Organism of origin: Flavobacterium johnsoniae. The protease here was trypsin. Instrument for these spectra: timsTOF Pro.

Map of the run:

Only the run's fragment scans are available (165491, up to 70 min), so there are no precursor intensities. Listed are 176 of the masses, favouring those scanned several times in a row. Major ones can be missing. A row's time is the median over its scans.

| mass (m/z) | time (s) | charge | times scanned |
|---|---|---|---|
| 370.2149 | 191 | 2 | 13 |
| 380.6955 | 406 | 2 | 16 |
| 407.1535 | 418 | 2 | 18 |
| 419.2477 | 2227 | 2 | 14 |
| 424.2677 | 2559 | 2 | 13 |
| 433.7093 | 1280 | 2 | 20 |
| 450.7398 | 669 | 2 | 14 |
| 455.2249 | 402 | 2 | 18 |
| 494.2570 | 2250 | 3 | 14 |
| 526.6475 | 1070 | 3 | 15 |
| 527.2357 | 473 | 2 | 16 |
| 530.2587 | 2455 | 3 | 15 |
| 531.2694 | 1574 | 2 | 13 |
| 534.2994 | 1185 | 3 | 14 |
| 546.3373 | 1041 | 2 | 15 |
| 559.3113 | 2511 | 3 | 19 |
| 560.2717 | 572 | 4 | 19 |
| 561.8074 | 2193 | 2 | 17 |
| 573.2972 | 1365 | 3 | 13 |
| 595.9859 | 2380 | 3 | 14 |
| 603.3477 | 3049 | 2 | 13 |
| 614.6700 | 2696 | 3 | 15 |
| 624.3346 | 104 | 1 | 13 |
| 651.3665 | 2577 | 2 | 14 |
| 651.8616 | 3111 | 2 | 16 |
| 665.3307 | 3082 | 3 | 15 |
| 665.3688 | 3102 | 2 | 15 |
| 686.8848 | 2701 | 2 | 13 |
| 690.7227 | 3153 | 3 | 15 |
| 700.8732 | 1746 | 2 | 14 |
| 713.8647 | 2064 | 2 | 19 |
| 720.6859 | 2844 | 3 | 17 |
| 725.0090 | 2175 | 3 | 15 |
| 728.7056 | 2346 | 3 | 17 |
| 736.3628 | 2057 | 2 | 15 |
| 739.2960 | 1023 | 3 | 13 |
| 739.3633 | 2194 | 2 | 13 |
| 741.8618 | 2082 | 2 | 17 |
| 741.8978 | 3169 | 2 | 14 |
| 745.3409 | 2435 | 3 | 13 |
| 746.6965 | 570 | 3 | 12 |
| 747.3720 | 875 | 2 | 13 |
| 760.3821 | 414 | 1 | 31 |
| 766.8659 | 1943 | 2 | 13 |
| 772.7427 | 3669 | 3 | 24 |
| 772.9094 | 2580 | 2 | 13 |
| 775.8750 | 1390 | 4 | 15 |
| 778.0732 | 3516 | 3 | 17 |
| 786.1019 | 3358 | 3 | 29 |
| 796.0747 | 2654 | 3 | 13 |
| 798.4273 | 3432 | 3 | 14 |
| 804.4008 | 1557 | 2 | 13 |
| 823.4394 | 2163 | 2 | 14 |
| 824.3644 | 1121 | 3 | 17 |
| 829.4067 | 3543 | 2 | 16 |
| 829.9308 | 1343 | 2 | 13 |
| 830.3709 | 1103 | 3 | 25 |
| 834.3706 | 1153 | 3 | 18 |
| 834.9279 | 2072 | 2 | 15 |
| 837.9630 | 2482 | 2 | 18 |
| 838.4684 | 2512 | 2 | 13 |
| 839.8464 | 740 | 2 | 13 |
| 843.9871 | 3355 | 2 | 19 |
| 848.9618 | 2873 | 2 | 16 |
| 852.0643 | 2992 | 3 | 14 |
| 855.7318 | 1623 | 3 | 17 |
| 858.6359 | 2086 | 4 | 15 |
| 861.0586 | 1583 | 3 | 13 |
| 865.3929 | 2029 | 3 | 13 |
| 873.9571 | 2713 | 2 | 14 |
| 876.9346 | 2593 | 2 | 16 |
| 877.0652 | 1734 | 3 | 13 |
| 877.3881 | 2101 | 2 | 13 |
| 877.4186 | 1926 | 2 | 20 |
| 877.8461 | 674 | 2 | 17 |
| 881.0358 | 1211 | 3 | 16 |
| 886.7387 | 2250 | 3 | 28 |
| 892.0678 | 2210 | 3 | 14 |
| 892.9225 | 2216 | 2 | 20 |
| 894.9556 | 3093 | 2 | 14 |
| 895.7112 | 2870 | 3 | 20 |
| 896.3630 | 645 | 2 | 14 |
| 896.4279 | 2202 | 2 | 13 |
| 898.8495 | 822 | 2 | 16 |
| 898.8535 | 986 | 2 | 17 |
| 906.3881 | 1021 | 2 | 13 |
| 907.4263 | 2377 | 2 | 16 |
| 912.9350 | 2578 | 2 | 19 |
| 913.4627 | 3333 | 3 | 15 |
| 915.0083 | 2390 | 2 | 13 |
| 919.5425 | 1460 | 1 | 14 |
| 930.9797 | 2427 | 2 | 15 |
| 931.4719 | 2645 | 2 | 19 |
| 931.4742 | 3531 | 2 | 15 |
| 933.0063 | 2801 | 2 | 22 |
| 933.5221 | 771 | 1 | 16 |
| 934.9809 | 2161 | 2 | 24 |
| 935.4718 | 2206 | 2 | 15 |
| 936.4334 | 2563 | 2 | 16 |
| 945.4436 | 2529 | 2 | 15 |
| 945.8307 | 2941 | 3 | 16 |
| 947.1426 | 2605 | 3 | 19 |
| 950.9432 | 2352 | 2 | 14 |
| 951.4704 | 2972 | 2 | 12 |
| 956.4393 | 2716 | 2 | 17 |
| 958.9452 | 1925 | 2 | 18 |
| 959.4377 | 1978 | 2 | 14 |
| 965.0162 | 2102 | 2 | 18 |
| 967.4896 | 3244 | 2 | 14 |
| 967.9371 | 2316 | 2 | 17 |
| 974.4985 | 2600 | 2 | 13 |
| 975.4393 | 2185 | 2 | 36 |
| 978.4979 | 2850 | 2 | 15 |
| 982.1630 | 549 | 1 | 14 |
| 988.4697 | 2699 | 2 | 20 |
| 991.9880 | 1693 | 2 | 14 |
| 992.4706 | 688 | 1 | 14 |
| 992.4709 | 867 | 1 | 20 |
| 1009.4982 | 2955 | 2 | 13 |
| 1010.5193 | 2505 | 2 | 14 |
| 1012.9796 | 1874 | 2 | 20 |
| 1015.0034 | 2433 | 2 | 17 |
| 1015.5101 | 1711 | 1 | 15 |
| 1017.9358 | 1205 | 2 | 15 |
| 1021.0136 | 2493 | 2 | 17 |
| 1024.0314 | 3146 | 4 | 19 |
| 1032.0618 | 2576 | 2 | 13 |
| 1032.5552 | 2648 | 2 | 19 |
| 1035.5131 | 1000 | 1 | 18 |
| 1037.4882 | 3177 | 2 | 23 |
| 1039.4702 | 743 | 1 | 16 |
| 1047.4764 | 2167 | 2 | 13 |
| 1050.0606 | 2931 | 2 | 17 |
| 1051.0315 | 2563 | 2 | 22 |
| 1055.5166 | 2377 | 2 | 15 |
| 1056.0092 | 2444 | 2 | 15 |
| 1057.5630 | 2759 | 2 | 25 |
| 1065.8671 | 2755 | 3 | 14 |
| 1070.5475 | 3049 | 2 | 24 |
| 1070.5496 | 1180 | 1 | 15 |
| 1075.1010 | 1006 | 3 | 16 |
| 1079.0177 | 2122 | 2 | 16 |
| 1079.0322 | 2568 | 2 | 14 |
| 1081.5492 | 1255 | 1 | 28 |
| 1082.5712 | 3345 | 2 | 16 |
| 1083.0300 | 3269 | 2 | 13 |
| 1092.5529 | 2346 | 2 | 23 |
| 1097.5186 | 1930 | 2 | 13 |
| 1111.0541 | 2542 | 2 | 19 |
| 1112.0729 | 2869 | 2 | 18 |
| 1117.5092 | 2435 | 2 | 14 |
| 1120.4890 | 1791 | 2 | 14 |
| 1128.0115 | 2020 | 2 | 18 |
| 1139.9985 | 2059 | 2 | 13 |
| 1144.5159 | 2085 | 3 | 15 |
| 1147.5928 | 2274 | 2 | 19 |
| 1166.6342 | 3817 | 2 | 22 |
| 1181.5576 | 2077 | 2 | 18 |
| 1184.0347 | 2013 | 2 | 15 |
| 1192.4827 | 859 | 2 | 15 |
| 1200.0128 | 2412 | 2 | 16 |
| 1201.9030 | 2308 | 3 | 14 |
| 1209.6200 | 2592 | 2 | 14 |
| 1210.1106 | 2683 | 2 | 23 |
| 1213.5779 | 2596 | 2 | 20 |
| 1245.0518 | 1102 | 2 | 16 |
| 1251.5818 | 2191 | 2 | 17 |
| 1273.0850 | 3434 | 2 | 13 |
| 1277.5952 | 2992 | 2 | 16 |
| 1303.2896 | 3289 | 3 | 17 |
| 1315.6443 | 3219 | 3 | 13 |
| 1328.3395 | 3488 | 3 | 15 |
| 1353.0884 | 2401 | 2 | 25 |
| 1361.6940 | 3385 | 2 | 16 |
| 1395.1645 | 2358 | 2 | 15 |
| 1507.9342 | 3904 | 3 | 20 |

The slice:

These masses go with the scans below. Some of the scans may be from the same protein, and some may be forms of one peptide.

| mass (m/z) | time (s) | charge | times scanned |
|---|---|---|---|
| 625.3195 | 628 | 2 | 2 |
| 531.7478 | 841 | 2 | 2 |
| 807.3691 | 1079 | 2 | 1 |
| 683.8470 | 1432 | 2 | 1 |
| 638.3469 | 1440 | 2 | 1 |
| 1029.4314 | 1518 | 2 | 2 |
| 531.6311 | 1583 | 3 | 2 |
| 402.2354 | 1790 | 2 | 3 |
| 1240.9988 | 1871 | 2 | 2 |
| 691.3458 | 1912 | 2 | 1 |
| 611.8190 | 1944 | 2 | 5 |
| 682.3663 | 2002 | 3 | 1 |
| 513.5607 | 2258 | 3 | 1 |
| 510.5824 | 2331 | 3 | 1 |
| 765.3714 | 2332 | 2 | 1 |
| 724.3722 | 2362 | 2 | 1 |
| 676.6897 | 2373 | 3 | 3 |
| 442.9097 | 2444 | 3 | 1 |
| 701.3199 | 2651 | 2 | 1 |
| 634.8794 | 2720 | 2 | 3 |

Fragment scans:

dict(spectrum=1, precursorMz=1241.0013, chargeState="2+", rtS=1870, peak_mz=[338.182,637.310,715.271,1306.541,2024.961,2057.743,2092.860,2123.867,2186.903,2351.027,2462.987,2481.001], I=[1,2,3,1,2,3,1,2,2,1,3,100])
Likeliest peptide: MYEQYGQEFSSDESYNNAYR (possible, 60%)
Labelled peaks: 2481.00 is precursor; 715.27 is b5; 2186.90 is y18; 637.31 is y5; 338.18 is y2

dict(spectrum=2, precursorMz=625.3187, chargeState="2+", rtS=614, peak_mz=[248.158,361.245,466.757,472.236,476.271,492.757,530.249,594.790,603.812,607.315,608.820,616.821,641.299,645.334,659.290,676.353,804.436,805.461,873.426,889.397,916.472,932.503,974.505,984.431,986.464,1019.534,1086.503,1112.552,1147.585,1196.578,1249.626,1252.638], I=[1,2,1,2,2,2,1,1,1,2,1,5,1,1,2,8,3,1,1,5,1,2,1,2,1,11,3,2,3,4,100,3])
Likeliest peptide: TESQKAEDLTK (confident, 99%)
Labelled peaks: 1249.63 is precursor; 1019.53 is y9; 676.35 is y6; 889.40 is b8; 1086.50 is b10-NH3; 804.44 is y7; 361.25 is y3; 476.27 is y4; 932.50 is y8; 466.76 is y8++; 248.16 is y2

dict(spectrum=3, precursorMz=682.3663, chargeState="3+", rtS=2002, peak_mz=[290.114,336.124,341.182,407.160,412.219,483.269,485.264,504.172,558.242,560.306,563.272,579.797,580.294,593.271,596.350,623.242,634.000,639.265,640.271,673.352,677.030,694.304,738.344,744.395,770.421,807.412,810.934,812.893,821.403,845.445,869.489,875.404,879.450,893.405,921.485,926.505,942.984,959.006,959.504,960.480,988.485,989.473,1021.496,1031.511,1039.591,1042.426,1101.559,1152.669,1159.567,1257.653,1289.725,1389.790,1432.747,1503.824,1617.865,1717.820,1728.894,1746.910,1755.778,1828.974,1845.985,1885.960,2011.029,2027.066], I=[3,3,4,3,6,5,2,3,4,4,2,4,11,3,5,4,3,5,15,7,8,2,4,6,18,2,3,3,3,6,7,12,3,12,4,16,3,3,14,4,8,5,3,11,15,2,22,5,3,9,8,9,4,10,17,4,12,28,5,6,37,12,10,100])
Likeliest peptide: QAVENDVHILGVSSLAAGHK (confident, 99%)
Labelled peaks: 1845.99 is y18; 1746.91 is y17; 1101.56 is b10-H2O; 770.42 is y8; 1617.87 is y16; 926.51 is y10; 1039.59 is y11; 1728.89 is y17-H2O; 875.40 is b8-H2O; 893.41 is b8; 580.29 is b11-NH3++; 1503.82 is y15; 1257.65 is b12-H2O; 1289.73 is y13; 988.49 is b9-H2O; 673.35 is b13-NH3++; 869.49 is y9; 1828.97 is y18-NH3; 1152.67 is y12; 483.27 is y5; 989.47 is b9-NH3; 596.35 is y6; 639.27 is b6-H2O; 738.34 is b7-H2O; 579.80 is b11-H2O++; 1159.57 is b11-NH3; 959.01 is y19++

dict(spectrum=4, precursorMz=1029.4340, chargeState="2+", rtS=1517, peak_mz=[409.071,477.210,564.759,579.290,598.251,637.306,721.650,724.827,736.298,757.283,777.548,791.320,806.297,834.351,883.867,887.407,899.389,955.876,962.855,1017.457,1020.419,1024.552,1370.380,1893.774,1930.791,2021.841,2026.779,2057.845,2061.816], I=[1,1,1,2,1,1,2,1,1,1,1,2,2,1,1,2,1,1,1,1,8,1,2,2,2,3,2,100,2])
Likeliest peptide: QYGQEFSSDESYNNAYR (probable, 85%)
Labelled peaks: 2057.85 is precursor; 1020.42 is precursor-H2O++; 791.32 is y13++; 887.41 is y7; 736.30 is b6-NH3; 637.31 is y5; 883.87 is y15++; 477.21 is b4

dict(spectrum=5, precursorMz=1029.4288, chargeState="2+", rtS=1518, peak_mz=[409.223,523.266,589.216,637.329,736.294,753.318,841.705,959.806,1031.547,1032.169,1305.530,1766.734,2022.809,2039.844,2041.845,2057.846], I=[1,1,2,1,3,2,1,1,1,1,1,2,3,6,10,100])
Likeliest peptide: QYGQEFSSDESYNNAYR (probable, 90%)
Labelled peaks: 2057.85 is precursor; 736.29 is b6-NH3; 1766.73 is y15; 589.22 is b5-NH3; 753.32 is b6; 523.27 is y4; 1305.53 is y11; 409.22 is y3

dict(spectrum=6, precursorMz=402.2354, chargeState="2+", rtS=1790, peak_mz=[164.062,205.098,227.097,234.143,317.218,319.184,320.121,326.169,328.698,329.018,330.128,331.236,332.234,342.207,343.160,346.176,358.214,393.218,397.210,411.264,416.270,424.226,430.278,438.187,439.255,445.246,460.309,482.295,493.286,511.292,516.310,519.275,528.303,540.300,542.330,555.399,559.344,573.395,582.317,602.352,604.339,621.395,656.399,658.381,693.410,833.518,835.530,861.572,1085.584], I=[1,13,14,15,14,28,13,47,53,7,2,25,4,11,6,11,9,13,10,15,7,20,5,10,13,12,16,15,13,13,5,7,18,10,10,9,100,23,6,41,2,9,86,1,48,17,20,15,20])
Likeliest peptide: no confident match

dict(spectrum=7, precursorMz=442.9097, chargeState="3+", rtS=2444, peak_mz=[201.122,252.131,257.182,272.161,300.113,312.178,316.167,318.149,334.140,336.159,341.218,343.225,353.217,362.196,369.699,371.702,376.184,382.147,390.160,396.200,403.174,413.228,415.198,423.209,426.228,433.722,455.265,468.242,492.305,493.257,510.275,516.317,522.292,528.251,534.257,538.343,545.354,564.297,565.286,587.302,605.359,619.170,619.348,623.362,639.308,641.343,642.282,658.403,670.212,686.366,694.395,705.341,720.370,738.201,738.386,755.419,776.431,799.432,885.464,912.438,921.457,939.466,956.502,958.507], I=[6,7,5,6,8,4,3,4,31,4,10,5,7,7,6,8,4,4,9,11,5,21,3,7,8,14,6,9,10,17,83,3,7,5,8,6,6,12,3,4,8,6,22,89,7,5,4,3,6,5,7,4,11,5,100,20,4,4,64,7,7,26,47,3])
Likeliest peptide: GLSIAFDLPTHR (confident, 99%)
Labelled peaks: 738.39 is y6; 623.36 is y5; 510.28 is y4; 885.46 is y7; 956.50 is y8; 334.14 is int. AFD; 939.47 is y8-NH3; 413.23 is y3; 493.26 is y4-NH3; 396.20 is y3-NH3; 720.37 is y6-H2O; 605.36 is y5-H2O; 353.22 is b4-H2O; 369.70 is y6++; 272.16 is int. SIA; 201.12 is int. LS; 312.18 is y2; 376.18 is int. FDL; 799.43 is b8-H2O

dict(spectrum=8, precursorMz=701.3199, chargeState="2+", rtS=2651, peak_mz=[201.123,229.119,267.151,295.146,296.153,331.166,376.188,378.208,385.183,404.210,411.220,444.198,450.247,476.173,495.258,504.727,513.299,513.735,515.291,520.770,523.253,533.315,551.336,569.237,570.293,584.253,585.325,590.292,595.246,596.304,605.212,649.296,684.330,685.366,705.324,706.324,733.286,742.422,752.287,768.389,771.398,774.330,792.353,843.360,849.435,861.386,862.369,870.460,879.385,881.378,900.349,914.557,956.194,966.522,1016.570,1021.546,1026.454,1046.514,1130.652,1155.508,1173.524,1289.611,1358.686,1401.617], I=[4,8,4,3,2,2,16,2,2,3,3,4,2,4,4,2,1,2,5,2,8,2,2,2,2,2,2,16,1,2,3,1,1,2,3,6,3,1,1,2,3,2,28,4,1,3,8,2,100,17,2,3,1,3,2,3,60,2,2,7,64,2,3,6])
Likeliest peptide: DIFFSSDWEQK (confident, 99%)
Labelled peaks: 879.39 is y7; 1173.52 is y9; 1026.45 is y8; 792.35 is y6; 376.19 is b3; 590.29 is y4; 229.12 is b2; 523.25 is b4; 862.37 is y7-NH3; 1155.51 is y9-H2O; 201.12 is a2; 267.15 is int. FF-CO; 495.26 is a4; 295.15 is int. FF; 705.32 is y5; 861.39 is y7-H2O; 404.21 is y3; 504.73 is y8-H2O++; 513.74 is y8++

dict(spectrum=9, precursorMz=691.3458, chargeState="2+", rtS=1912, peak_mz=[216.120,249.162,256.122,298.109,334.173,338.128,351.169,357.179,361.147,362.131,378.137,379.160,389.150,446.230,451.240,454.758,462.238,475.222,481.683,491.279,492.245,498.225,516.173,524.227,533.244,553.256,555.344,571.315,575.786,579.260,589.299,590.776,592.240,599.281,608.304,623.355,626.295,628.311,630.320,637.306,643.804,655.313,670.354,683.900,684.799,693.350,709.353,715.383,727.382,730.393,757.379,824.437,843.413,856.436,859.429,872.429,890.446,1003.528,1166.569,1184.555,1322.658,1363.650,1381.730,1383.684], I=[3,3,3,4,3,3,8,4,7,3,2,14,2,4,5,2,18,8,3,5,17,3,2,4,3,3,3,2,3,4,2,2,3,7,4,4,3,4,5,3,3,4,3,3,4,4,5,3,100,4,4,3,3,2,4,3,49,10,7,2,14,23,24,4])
Likeliest peptide: NTYIYPPAPSMK (confident, 99%)
Labelled peaks: 727.38 is y7; 890.45 is y8; 462.24 is y4; 492.25 is b4; 379.16 is b3; 1003.53 is y9; 475.22 is b4-NH3; 351.17 is a3; 361.15 is b3-H2O; 630.32 is y6; 655.31 is b5; 637.31 is b5-H2O; 872.43 is y8-H2O; 362.13 is b3-NH3

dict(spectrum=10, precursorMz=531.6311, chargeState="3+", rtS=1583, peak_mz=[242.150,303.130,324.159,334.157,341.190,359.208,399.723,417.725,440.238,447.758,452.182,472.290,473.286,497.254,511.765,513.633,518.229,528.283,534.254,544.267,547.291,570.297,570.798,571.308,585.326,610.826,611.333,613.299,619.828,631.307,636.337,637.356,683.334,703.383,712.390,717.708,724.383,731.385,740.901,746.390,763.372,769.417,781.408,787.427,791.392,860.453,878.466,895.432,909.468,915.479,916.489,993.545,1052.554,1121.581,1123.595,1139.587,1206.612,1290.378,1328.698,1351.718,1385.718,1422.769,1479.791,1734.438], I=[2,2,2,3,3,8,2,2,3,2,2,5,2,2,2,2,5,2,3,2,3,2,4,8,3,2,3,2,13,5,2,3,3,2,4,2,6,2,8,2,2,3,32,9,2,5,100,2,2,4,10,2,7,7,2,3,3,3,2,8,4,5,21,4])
Likeliest peptide: LGAIVSHQSEVIPSR (confident, 99%)
Labelled peaks: 1479.79 is y14; 619.83 is y11++; 787.43 is y7; 359.21 is y3; 1351.72 is y12; 1052.55 is y9; 1121.58 is b11; 472.29 is y4; 1422.77 is y13; 915.48 is y8; 341.19 is y3-H2O; 1139.59 is y10; 769.42 is y7-H2O; 570.30 is y10++; 511.77 is b10++; 610.83 is y11-H2O++; 703.38 is y13-NH3++; 731.39 is y14-H2O++; 242.15 is b3

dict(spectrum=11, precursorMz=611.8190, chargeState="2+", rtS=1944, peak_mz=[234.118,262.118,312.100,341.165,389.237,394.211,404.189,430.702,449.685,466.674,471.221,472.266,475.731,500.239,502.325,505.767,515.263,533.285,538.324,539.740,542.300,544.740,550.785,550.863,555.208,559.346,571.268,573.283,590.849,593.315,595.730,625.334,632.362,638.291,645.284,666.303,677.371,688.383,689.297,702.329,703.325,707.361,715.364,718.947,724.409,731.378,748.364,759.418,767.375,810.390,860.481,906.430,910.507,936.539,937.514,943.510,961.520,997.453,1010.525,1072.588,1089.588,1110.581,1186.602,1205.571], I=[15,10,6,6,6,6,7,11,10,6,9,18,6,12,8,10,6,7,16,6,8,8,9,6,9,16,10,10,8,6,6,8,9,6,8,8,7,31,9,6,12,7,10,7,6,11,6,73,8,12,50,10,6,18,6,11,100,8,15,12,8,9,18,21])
Likeliest peptide: NFTTAEGIELK (confident, 99%)
Labelled peaks: 961.52 is y9; 759.42 is y7; 860.48 is y8; 688.38 is y6; 472.27 is y9-H2O++; 559.35 is y5; 943.51 is y9-H2O; 262.12 is b2; 502.33 is y4; 389.24 is y3

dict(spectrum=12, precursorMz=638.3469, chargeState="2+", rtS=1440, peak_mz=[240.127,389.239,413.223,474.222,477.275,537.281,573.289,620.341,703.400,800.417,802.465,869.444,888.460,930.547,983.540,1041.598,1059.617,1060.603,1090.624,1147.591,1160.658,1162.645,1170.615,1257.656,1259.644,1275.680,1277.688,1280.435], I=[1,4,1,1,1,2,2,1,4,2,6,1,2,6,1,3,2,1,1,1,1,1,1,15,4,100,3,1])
Likeliest peptide: DTEKVNLSLEK (confident, 99%)
Labelled peaks: 1275.68 is precursor; 802.47 is y7; 930.55 is y8; 389.24 is y3; 703.40 is y6; 1041.60 is y9-H2O; 573.29 is b5; 1059.62 is y9; 800.42 is b7; 1160.66 is y10; 474.22 is b4; 869.44 is b8-H2O

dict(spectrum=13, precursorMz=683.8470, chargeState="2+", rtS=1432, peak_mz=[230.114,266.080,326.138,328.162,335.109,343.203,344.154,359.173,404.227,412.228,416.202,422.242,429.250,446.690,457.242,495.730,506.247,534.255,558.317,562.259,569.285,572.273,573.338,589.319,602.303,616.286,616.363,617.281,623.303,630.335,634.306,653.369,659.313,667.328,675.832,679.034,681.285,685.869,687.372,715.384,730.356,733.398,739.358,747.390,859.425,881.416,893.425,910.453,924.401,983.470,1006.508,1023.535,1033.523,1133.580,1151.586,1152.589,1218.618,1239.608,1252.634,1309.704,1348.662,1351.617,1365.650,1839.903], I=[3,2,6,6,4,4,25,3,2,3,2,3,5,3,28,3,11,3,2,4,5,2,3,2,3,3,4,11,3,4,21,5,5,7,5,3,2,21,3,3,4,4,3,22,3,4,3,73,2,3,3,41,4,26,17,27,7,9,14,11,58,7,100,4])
Likeliest peptide: NTQIYLQEETK (confident, 99%)
Labelled peaks: 910.45 is y7; 1023.54 is y8; 457.24 is b4; 1133.58 is y9-H2O; 344.15 is b3; 747.39 is y6; 634.31 is y5; 1151.59 is y9; 1252.63 is y10; 617.28 is y5-NH3; 506.25 is y4; 733.40 is b6; 730.36 is y6-NH3; 602.30 is b5-H2O; 715.38 is b6-H2O; 893.43 is y7-NH3; 230.11 is int. TQ; 1006.51 is y8-NH3; 534.26 is int. YLQE

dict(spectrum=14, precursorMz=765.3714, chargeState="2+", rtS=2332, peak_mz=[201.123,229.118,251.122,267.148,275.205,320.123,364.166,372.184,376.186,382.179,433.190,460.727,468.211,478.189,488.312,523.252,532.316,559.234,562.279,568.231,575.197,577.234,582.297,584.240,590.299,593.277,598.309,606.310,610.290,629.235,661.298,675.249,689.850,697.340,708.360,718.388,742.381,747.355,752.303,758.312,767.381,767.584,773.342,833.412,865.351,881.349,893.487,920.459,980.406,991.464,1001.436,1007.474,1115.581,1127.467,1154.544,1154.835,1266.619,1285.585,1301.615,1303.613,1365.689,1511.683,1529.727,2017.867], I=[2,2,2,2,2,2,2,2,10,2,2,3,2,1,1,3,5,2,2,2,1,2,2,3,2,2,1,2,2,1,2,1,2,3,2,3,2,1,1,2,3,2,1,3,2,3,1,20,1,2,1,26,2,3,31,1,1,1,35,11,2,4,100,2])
Compared with scan 8, the neutral mass is about 128.10 Da heavier. The peaks in common include that scan's b2, b3 and b4. Moved by the same mass: scan 8's y3 to 532.32 (y4 here), y4 to 718.39 (y5 here), y5 to 833.41 (y6 here), y6 to 920.46 (y7 here), y7 to 1007.47 (y8 here).
Likeliest peptide: DIFFSSDWEQKK (confident, 99%)
Labelled peaks: 1529.73 is precursor; 1301.62 is y10; 1154.54 is y9; 1007.47 is y8; 920.46 is y7; 376.19 is b3; 532.32 is y4; 833.41 is y6; 718.39 is y5; 460.73 is y7++; 523.25 is b4; 1127.47 is b9; 201.12 is a2; 275.21 is y2; 229.12 is b2; 382.18 is int. FFS; 610.29 is b5; 364.17 is int. FFS-H2O; 980.41 is b8-H2O

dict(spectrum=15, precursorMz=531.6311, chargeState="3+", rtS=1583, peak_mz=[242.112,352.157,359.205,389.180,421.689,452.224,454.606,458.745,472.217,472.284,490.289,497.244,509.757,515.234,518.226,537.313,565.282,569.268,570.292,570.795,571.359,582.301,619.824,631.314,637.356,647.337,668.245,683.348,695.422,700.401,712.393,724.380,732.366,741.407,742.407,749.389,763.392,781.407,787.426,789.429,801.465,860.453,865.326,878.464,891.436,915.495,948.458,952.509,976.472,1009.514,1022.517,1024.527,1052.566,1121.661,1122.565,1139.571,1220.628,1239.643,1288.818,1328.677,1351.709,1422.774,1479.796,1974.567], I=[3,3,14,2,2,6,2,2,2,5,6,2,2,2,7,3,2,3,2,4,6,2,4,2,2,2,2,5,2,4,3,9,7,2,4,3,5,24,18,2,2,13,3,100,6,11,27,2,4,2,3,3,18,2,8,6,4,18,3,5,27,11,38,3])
Same precursor as scan 10 and at about the same time. The peaks in common include that scan's y8, y9, y10, y10++, y11++, y12, y13 and y14.
Likeliest peptide: LGAIVSHQSEVIPSR (confident, 99%)
Labelled peaks: 1479.80 is y14; 1351.71 is y12; 1052.57 is y9; 787.43 is y7; 359.21 is y3; 1422.77 is y13; 915.50 is y8; 1122.57 is y10-NH3; 452.22 is int. VSHQ; 1139.57 is y10; 571.36 is y5; 472.28 is y4; 619.82 is y11++; 1220.63 is y11-H2O; 700.40 is y6; 1022.52 is b10; 789.43 is b8-NH3; 570.29 is y10++

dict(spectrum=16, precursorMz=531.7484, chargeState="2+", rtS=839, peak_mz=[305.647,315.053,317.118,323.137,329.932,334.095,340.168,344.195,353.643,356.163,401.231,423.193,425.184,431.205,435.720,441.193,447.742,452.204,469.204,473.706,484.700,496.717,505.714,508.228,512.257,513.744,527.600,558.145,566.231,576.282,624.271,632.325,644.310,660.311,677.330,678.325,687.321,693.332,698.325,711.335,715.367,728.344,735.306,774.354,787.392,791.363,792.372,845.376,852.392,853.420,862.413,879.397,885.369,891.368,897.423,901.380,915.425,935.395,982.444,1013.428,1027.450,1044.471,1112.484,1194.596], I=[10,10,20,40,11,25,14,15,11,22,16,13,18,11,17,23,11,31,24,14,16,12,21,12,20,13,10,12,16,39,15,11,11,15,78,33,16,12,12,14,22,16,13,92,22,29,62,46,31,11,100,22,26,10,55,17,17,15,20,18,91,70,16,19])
Likeliest peptide: EAANTNKWE (confident, 99%)
Labelled peaks: 862.41 is y7; 774.35 is y6-NH3; 677.33 is y5; 897.42 is b8-H2O; 845.38 is y7-NH3; 576.28 is y4; 791.36 is y6; 469.20 is b5-H2O; 660.31 is y5-NH3; 344.20 is int. TNK; 423.19 is y7-NH3++

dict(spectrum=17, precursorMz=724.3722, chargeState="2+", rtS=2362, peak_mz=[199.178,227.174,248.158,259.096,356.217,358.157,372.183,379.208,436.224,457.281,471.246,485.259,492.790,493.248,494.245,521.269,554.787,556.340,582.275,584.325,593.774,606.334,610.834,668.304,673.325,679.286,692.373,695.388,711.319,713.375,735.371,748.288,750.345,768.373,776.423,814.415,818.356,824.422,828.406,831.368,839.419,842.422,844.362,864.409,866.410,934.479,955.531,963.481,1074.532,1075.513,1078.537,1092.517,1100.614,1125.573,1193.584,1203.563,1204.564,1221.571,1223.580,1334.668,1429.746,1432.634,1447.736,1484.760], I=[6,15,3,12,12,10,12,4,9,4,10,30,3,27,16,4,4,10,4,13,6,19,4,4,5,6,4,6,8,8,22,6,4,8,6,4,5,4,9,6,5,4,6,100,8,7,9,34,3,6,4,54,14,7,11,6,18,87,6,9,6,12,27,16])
Likeliest peptide: LIEEVEELGGMTK (confident, 99%)
Labelled peaks: 864.41 is y8; 1221.57 is y11; 1092.52 is y10; 963.48 is y9; 485.26 is b4; 1447.74 is precursor; 493.25 is y5; 735.37 is y7; 606.33 is y6; 1204.56 is y11-NH3; 227.17 is b2; 584.33 is b5; 356.22 is b3; 471.25 is int. IEEV; 436.22 is y4; 1334.67 is y12; 713.38 is b6; 1203.56 is y11-H2O; 1075.51 is y10-NH3; 199.18 is a2; 379.21 is y3; 814.42 is a7; 842.42 is b7; 248.16 is y2; 1074.53 is y10-H2O

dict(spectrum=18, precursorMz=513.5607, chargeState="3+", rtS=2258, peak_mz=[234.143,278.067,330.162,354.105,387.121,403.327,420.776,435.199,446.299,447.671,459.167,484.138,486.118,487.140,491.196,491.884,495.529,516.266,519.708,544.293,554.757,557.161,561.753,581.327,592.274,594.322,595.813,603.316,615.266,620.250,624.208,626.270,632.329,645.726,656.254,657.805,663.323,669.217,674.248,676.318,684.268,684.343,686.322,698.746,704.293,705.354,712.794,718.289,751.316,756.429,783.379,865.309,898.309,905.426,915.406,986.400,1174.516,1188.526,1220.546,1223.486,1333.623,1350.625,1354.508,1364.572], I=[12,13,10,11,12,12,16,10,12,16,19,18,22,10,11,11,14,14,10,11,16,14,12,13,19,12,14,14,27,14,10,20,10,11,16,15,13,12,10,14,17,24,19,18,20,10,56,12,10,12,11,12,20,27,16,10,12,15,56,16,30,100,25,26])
Likeliest peptide: unassigned

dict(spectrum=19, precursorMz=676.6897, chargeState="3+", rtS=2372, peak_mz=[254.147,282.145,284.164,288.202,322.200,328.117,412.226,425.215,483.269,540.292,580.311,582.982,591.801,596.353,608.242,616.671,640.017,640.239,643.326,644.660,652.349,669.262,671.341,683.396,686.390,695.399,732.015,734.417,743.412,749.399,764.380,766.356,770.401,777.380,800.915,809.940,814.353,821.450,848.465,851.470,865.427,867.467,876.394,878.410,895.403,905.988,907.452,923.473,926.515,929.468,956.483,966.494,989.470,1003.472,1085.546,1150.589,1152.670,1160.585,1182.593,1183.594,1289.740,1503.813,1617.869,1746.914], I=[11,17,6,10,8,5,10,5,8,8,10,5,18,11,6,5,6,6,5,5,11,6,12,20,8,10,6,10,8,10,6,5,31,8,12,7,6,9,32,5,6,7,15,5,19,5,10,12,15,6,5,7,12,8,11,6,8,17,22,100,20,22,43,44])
Against scan 3, the neutral mass is about 17.03 Da lighter. The peaks in common include scan 3's y5, y6, y10, y12, y13, y15, y16 and y17. Shifted by that mass: scan 3's b8 to 876.39.
Likeliest peptide: (pyro)-QAVENDVHILGVSSLAAGHK (confident, 99%)
Labelled peaks: 1746.91 is y17; 1617.87 is y16; 770.40 is y8; 1503.81 is y15; 683.40 is y7; 1289.74 is y13; 282.15 is b3; 926.52 is y10; 876.39 is b8; 800.92 is y16-NH3++; 989.47 is b9; 254.15 is a3; 596.35 is y6; 1085.55 is b10-NH3; 412.23 is y4; 1152.67 is y12; 686.39 is y14-NH3++; 483.27 is y5; 743.41 is y15-H2O++; 764.38 is b15-H2O++; 851.47 is y9-H2O

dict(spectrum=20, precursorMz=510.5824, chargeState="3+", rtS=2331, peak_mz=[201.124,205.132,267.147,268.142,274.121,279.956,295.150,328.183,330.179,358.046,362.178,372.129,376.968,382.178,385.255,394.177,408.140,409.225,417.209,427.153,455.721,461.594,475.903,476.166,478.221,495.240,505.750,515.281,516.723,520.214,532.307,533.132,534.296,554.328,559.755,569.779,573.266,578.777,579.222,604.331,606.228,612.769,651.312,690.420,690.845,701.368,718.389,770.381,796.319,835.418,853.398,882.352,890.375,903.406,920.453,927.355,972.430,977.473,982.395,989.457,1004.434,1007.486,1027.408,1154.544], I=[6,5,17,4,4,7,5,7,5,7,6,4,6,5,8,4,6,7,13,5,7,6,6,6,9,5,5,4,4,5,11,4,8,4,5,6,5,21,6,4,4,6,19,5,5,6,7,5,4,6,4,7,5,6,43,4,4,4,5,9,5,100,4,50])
The same neutral mass as scan 14, in a different charge state and at about the same time. The peaks in common include that scan's y4, y5, y7, y8 and y9.
Likeliest peptide: DIFFSSDWEQKK (confident, 99%)
Labelled peaks: 1007.49 is y8; 1154.54 is y9; 920.45 is y7; 651.31 is y10++; 417.21 is y6++; 532.31 is y4; 989.46 is y8-H2O; 385.26 is y3-H2O; 718.39 is y5; 701.37 is y5-NH3; 201.12 is a2; 903.41 is y7-NH3; 382.18 is int. FFS; 495.24 is y8-H2O++; 515.28 is y4-NH3

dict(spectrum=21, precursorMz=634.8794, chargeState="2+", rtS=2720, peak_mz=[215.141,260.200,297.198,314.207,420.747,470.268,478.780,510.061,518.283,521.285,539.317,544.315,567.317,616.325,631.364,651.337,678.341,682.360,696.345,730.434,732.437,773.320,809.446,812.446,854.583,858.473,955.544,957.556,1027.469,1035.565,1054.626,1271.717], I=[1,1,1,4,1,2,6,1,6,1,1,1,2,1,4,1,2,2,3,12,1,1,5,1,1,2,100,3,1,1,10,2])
Likeliest peptide: TLVPQVIEELK (confident, 99%)
Labelled peaks: 955.54 is y8; 730.43 is y6; 1054.63 is y9; 518.28 is y4; 631.36 is y5; 314.21 is b3; 567.32 is int. PQVIE; 539.32 is b5; 260.20 is y2; 420.75 is y7-H2O++; 215.14 is b2

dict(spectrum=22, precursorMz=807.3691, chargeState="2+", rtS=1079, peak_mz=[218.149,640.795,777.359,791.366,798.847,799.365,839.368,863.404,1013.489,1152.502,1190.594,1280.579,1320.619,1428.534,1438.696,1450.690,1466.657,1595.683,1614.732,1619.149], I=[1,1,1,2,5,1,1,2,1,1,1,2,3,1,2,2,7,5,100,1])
Likeliest peptide: YMEKEAANTNKWE (probable, 90%)
Labelled peaks: 1466.66 is b12; 798.85 is precursor-NH3++; 1450.69 is y12; 1280.58 is b11; 791.37 is y6; 1190.59 is y10; 1152.50 is b10; 640.80 is b11++

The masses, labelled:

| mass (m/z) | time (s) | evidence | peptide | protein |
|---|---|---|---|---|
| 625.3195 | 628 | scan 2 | TESQKAEDLTK | methylmalonyl-CoA mutase (A5FP21) |
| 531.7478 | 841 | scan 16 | EAANTNKWE | 2TM domain-containing protein (A0A1M5JE43) |
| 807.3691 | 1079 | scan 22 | YMEKEAANTNKWE | 2TM domain-containing protein (A0A1M5JE43) |
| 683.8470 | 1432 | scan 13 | NTQIYLQEETK | methylmalonyl-CoA mutase (A5FP21) |
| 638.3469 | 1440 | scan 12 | DTEKVNLSLEK | methylmalonyl-CoA mutase (A5FP21) |
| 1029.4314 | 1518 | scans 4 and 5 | QYGQEFSSDESYNNAYR | 2TM domain-containing protein (A0A1M5JE43) |
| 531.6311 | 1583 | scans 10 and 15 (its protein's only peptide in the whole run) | LGAIVSHQSEVIPSR | pdxH (rests on one peptide) |
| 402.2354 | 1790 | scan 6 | not assigned | - |
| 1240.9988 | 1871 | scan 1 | MYEQYGQEFSSDESYNNAYR (uncertain) | 2TM domain-containing protein (A0A1M5JE43), if the peptide is right |
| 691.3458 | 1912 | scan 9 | NTYIYPPAPSMK | methylmalonyl-CoA mutase (A5FP21) |
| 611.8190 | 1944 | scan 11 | NFTTAEGIELK | methylmalonyl-CoA mutase (A5FP21) |
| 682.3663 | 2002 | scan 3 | QAVENDVHILGVSSLAAGHK | methylmalonyl-CoA mutase (A5FP21) |
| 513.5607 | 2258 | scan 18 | not assigned | - |
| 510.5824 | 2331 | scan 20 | DIFFSSDWEQKK | 2TM domain-containing protein (A0A1M5JE43) |
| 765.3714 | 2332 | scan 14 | DIFFSSDWEQKK | 2TM domain-containing protein (A0A1M5JE43) |
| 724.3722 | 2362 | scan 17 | LIEEVEELGGMTK | methylmalonyl-CoA mutase (A5FP21) |
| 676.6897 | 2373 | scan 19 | (pyro)-QAVENDVHILGVSSLAAGHK | methylmalonyl-CoA mutase (A5FP21) |
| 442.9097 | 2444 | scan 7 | GLSIAFDLPTHR | methylmalonyl-CoA mutase (A5FP21) |
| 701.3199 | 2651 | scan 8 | DIFFSSDWEQK | 2TM domain-containing protein (A0A1M5JE43) |
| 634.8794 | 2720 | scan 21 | TLVPQVIEELK | methylmalonyl-CoA mutase (A5FP21) |

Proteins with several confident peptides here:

- Scans 2, 3, 7, 9, 11, 12, 13, 17, 19 and 21: 9 peptides of methylmalonyl-CoA mutase (Fjoh_0014, A5FP21). These scans cover residues 18-39, 104-115, 200-211, 377-387, 415-427, 496-506 and 630-660 of its 711 residues.
- Scans 4, 5, 8, 14, 16, 20 and 22: 5 peptides of 2TM domain-containing protein (SAMN05444388_102483, A0A1M5JE43). These scans cover residues 11-27, 95-106 and 110-122 of its 122 residues. Scan 1 may belong here too.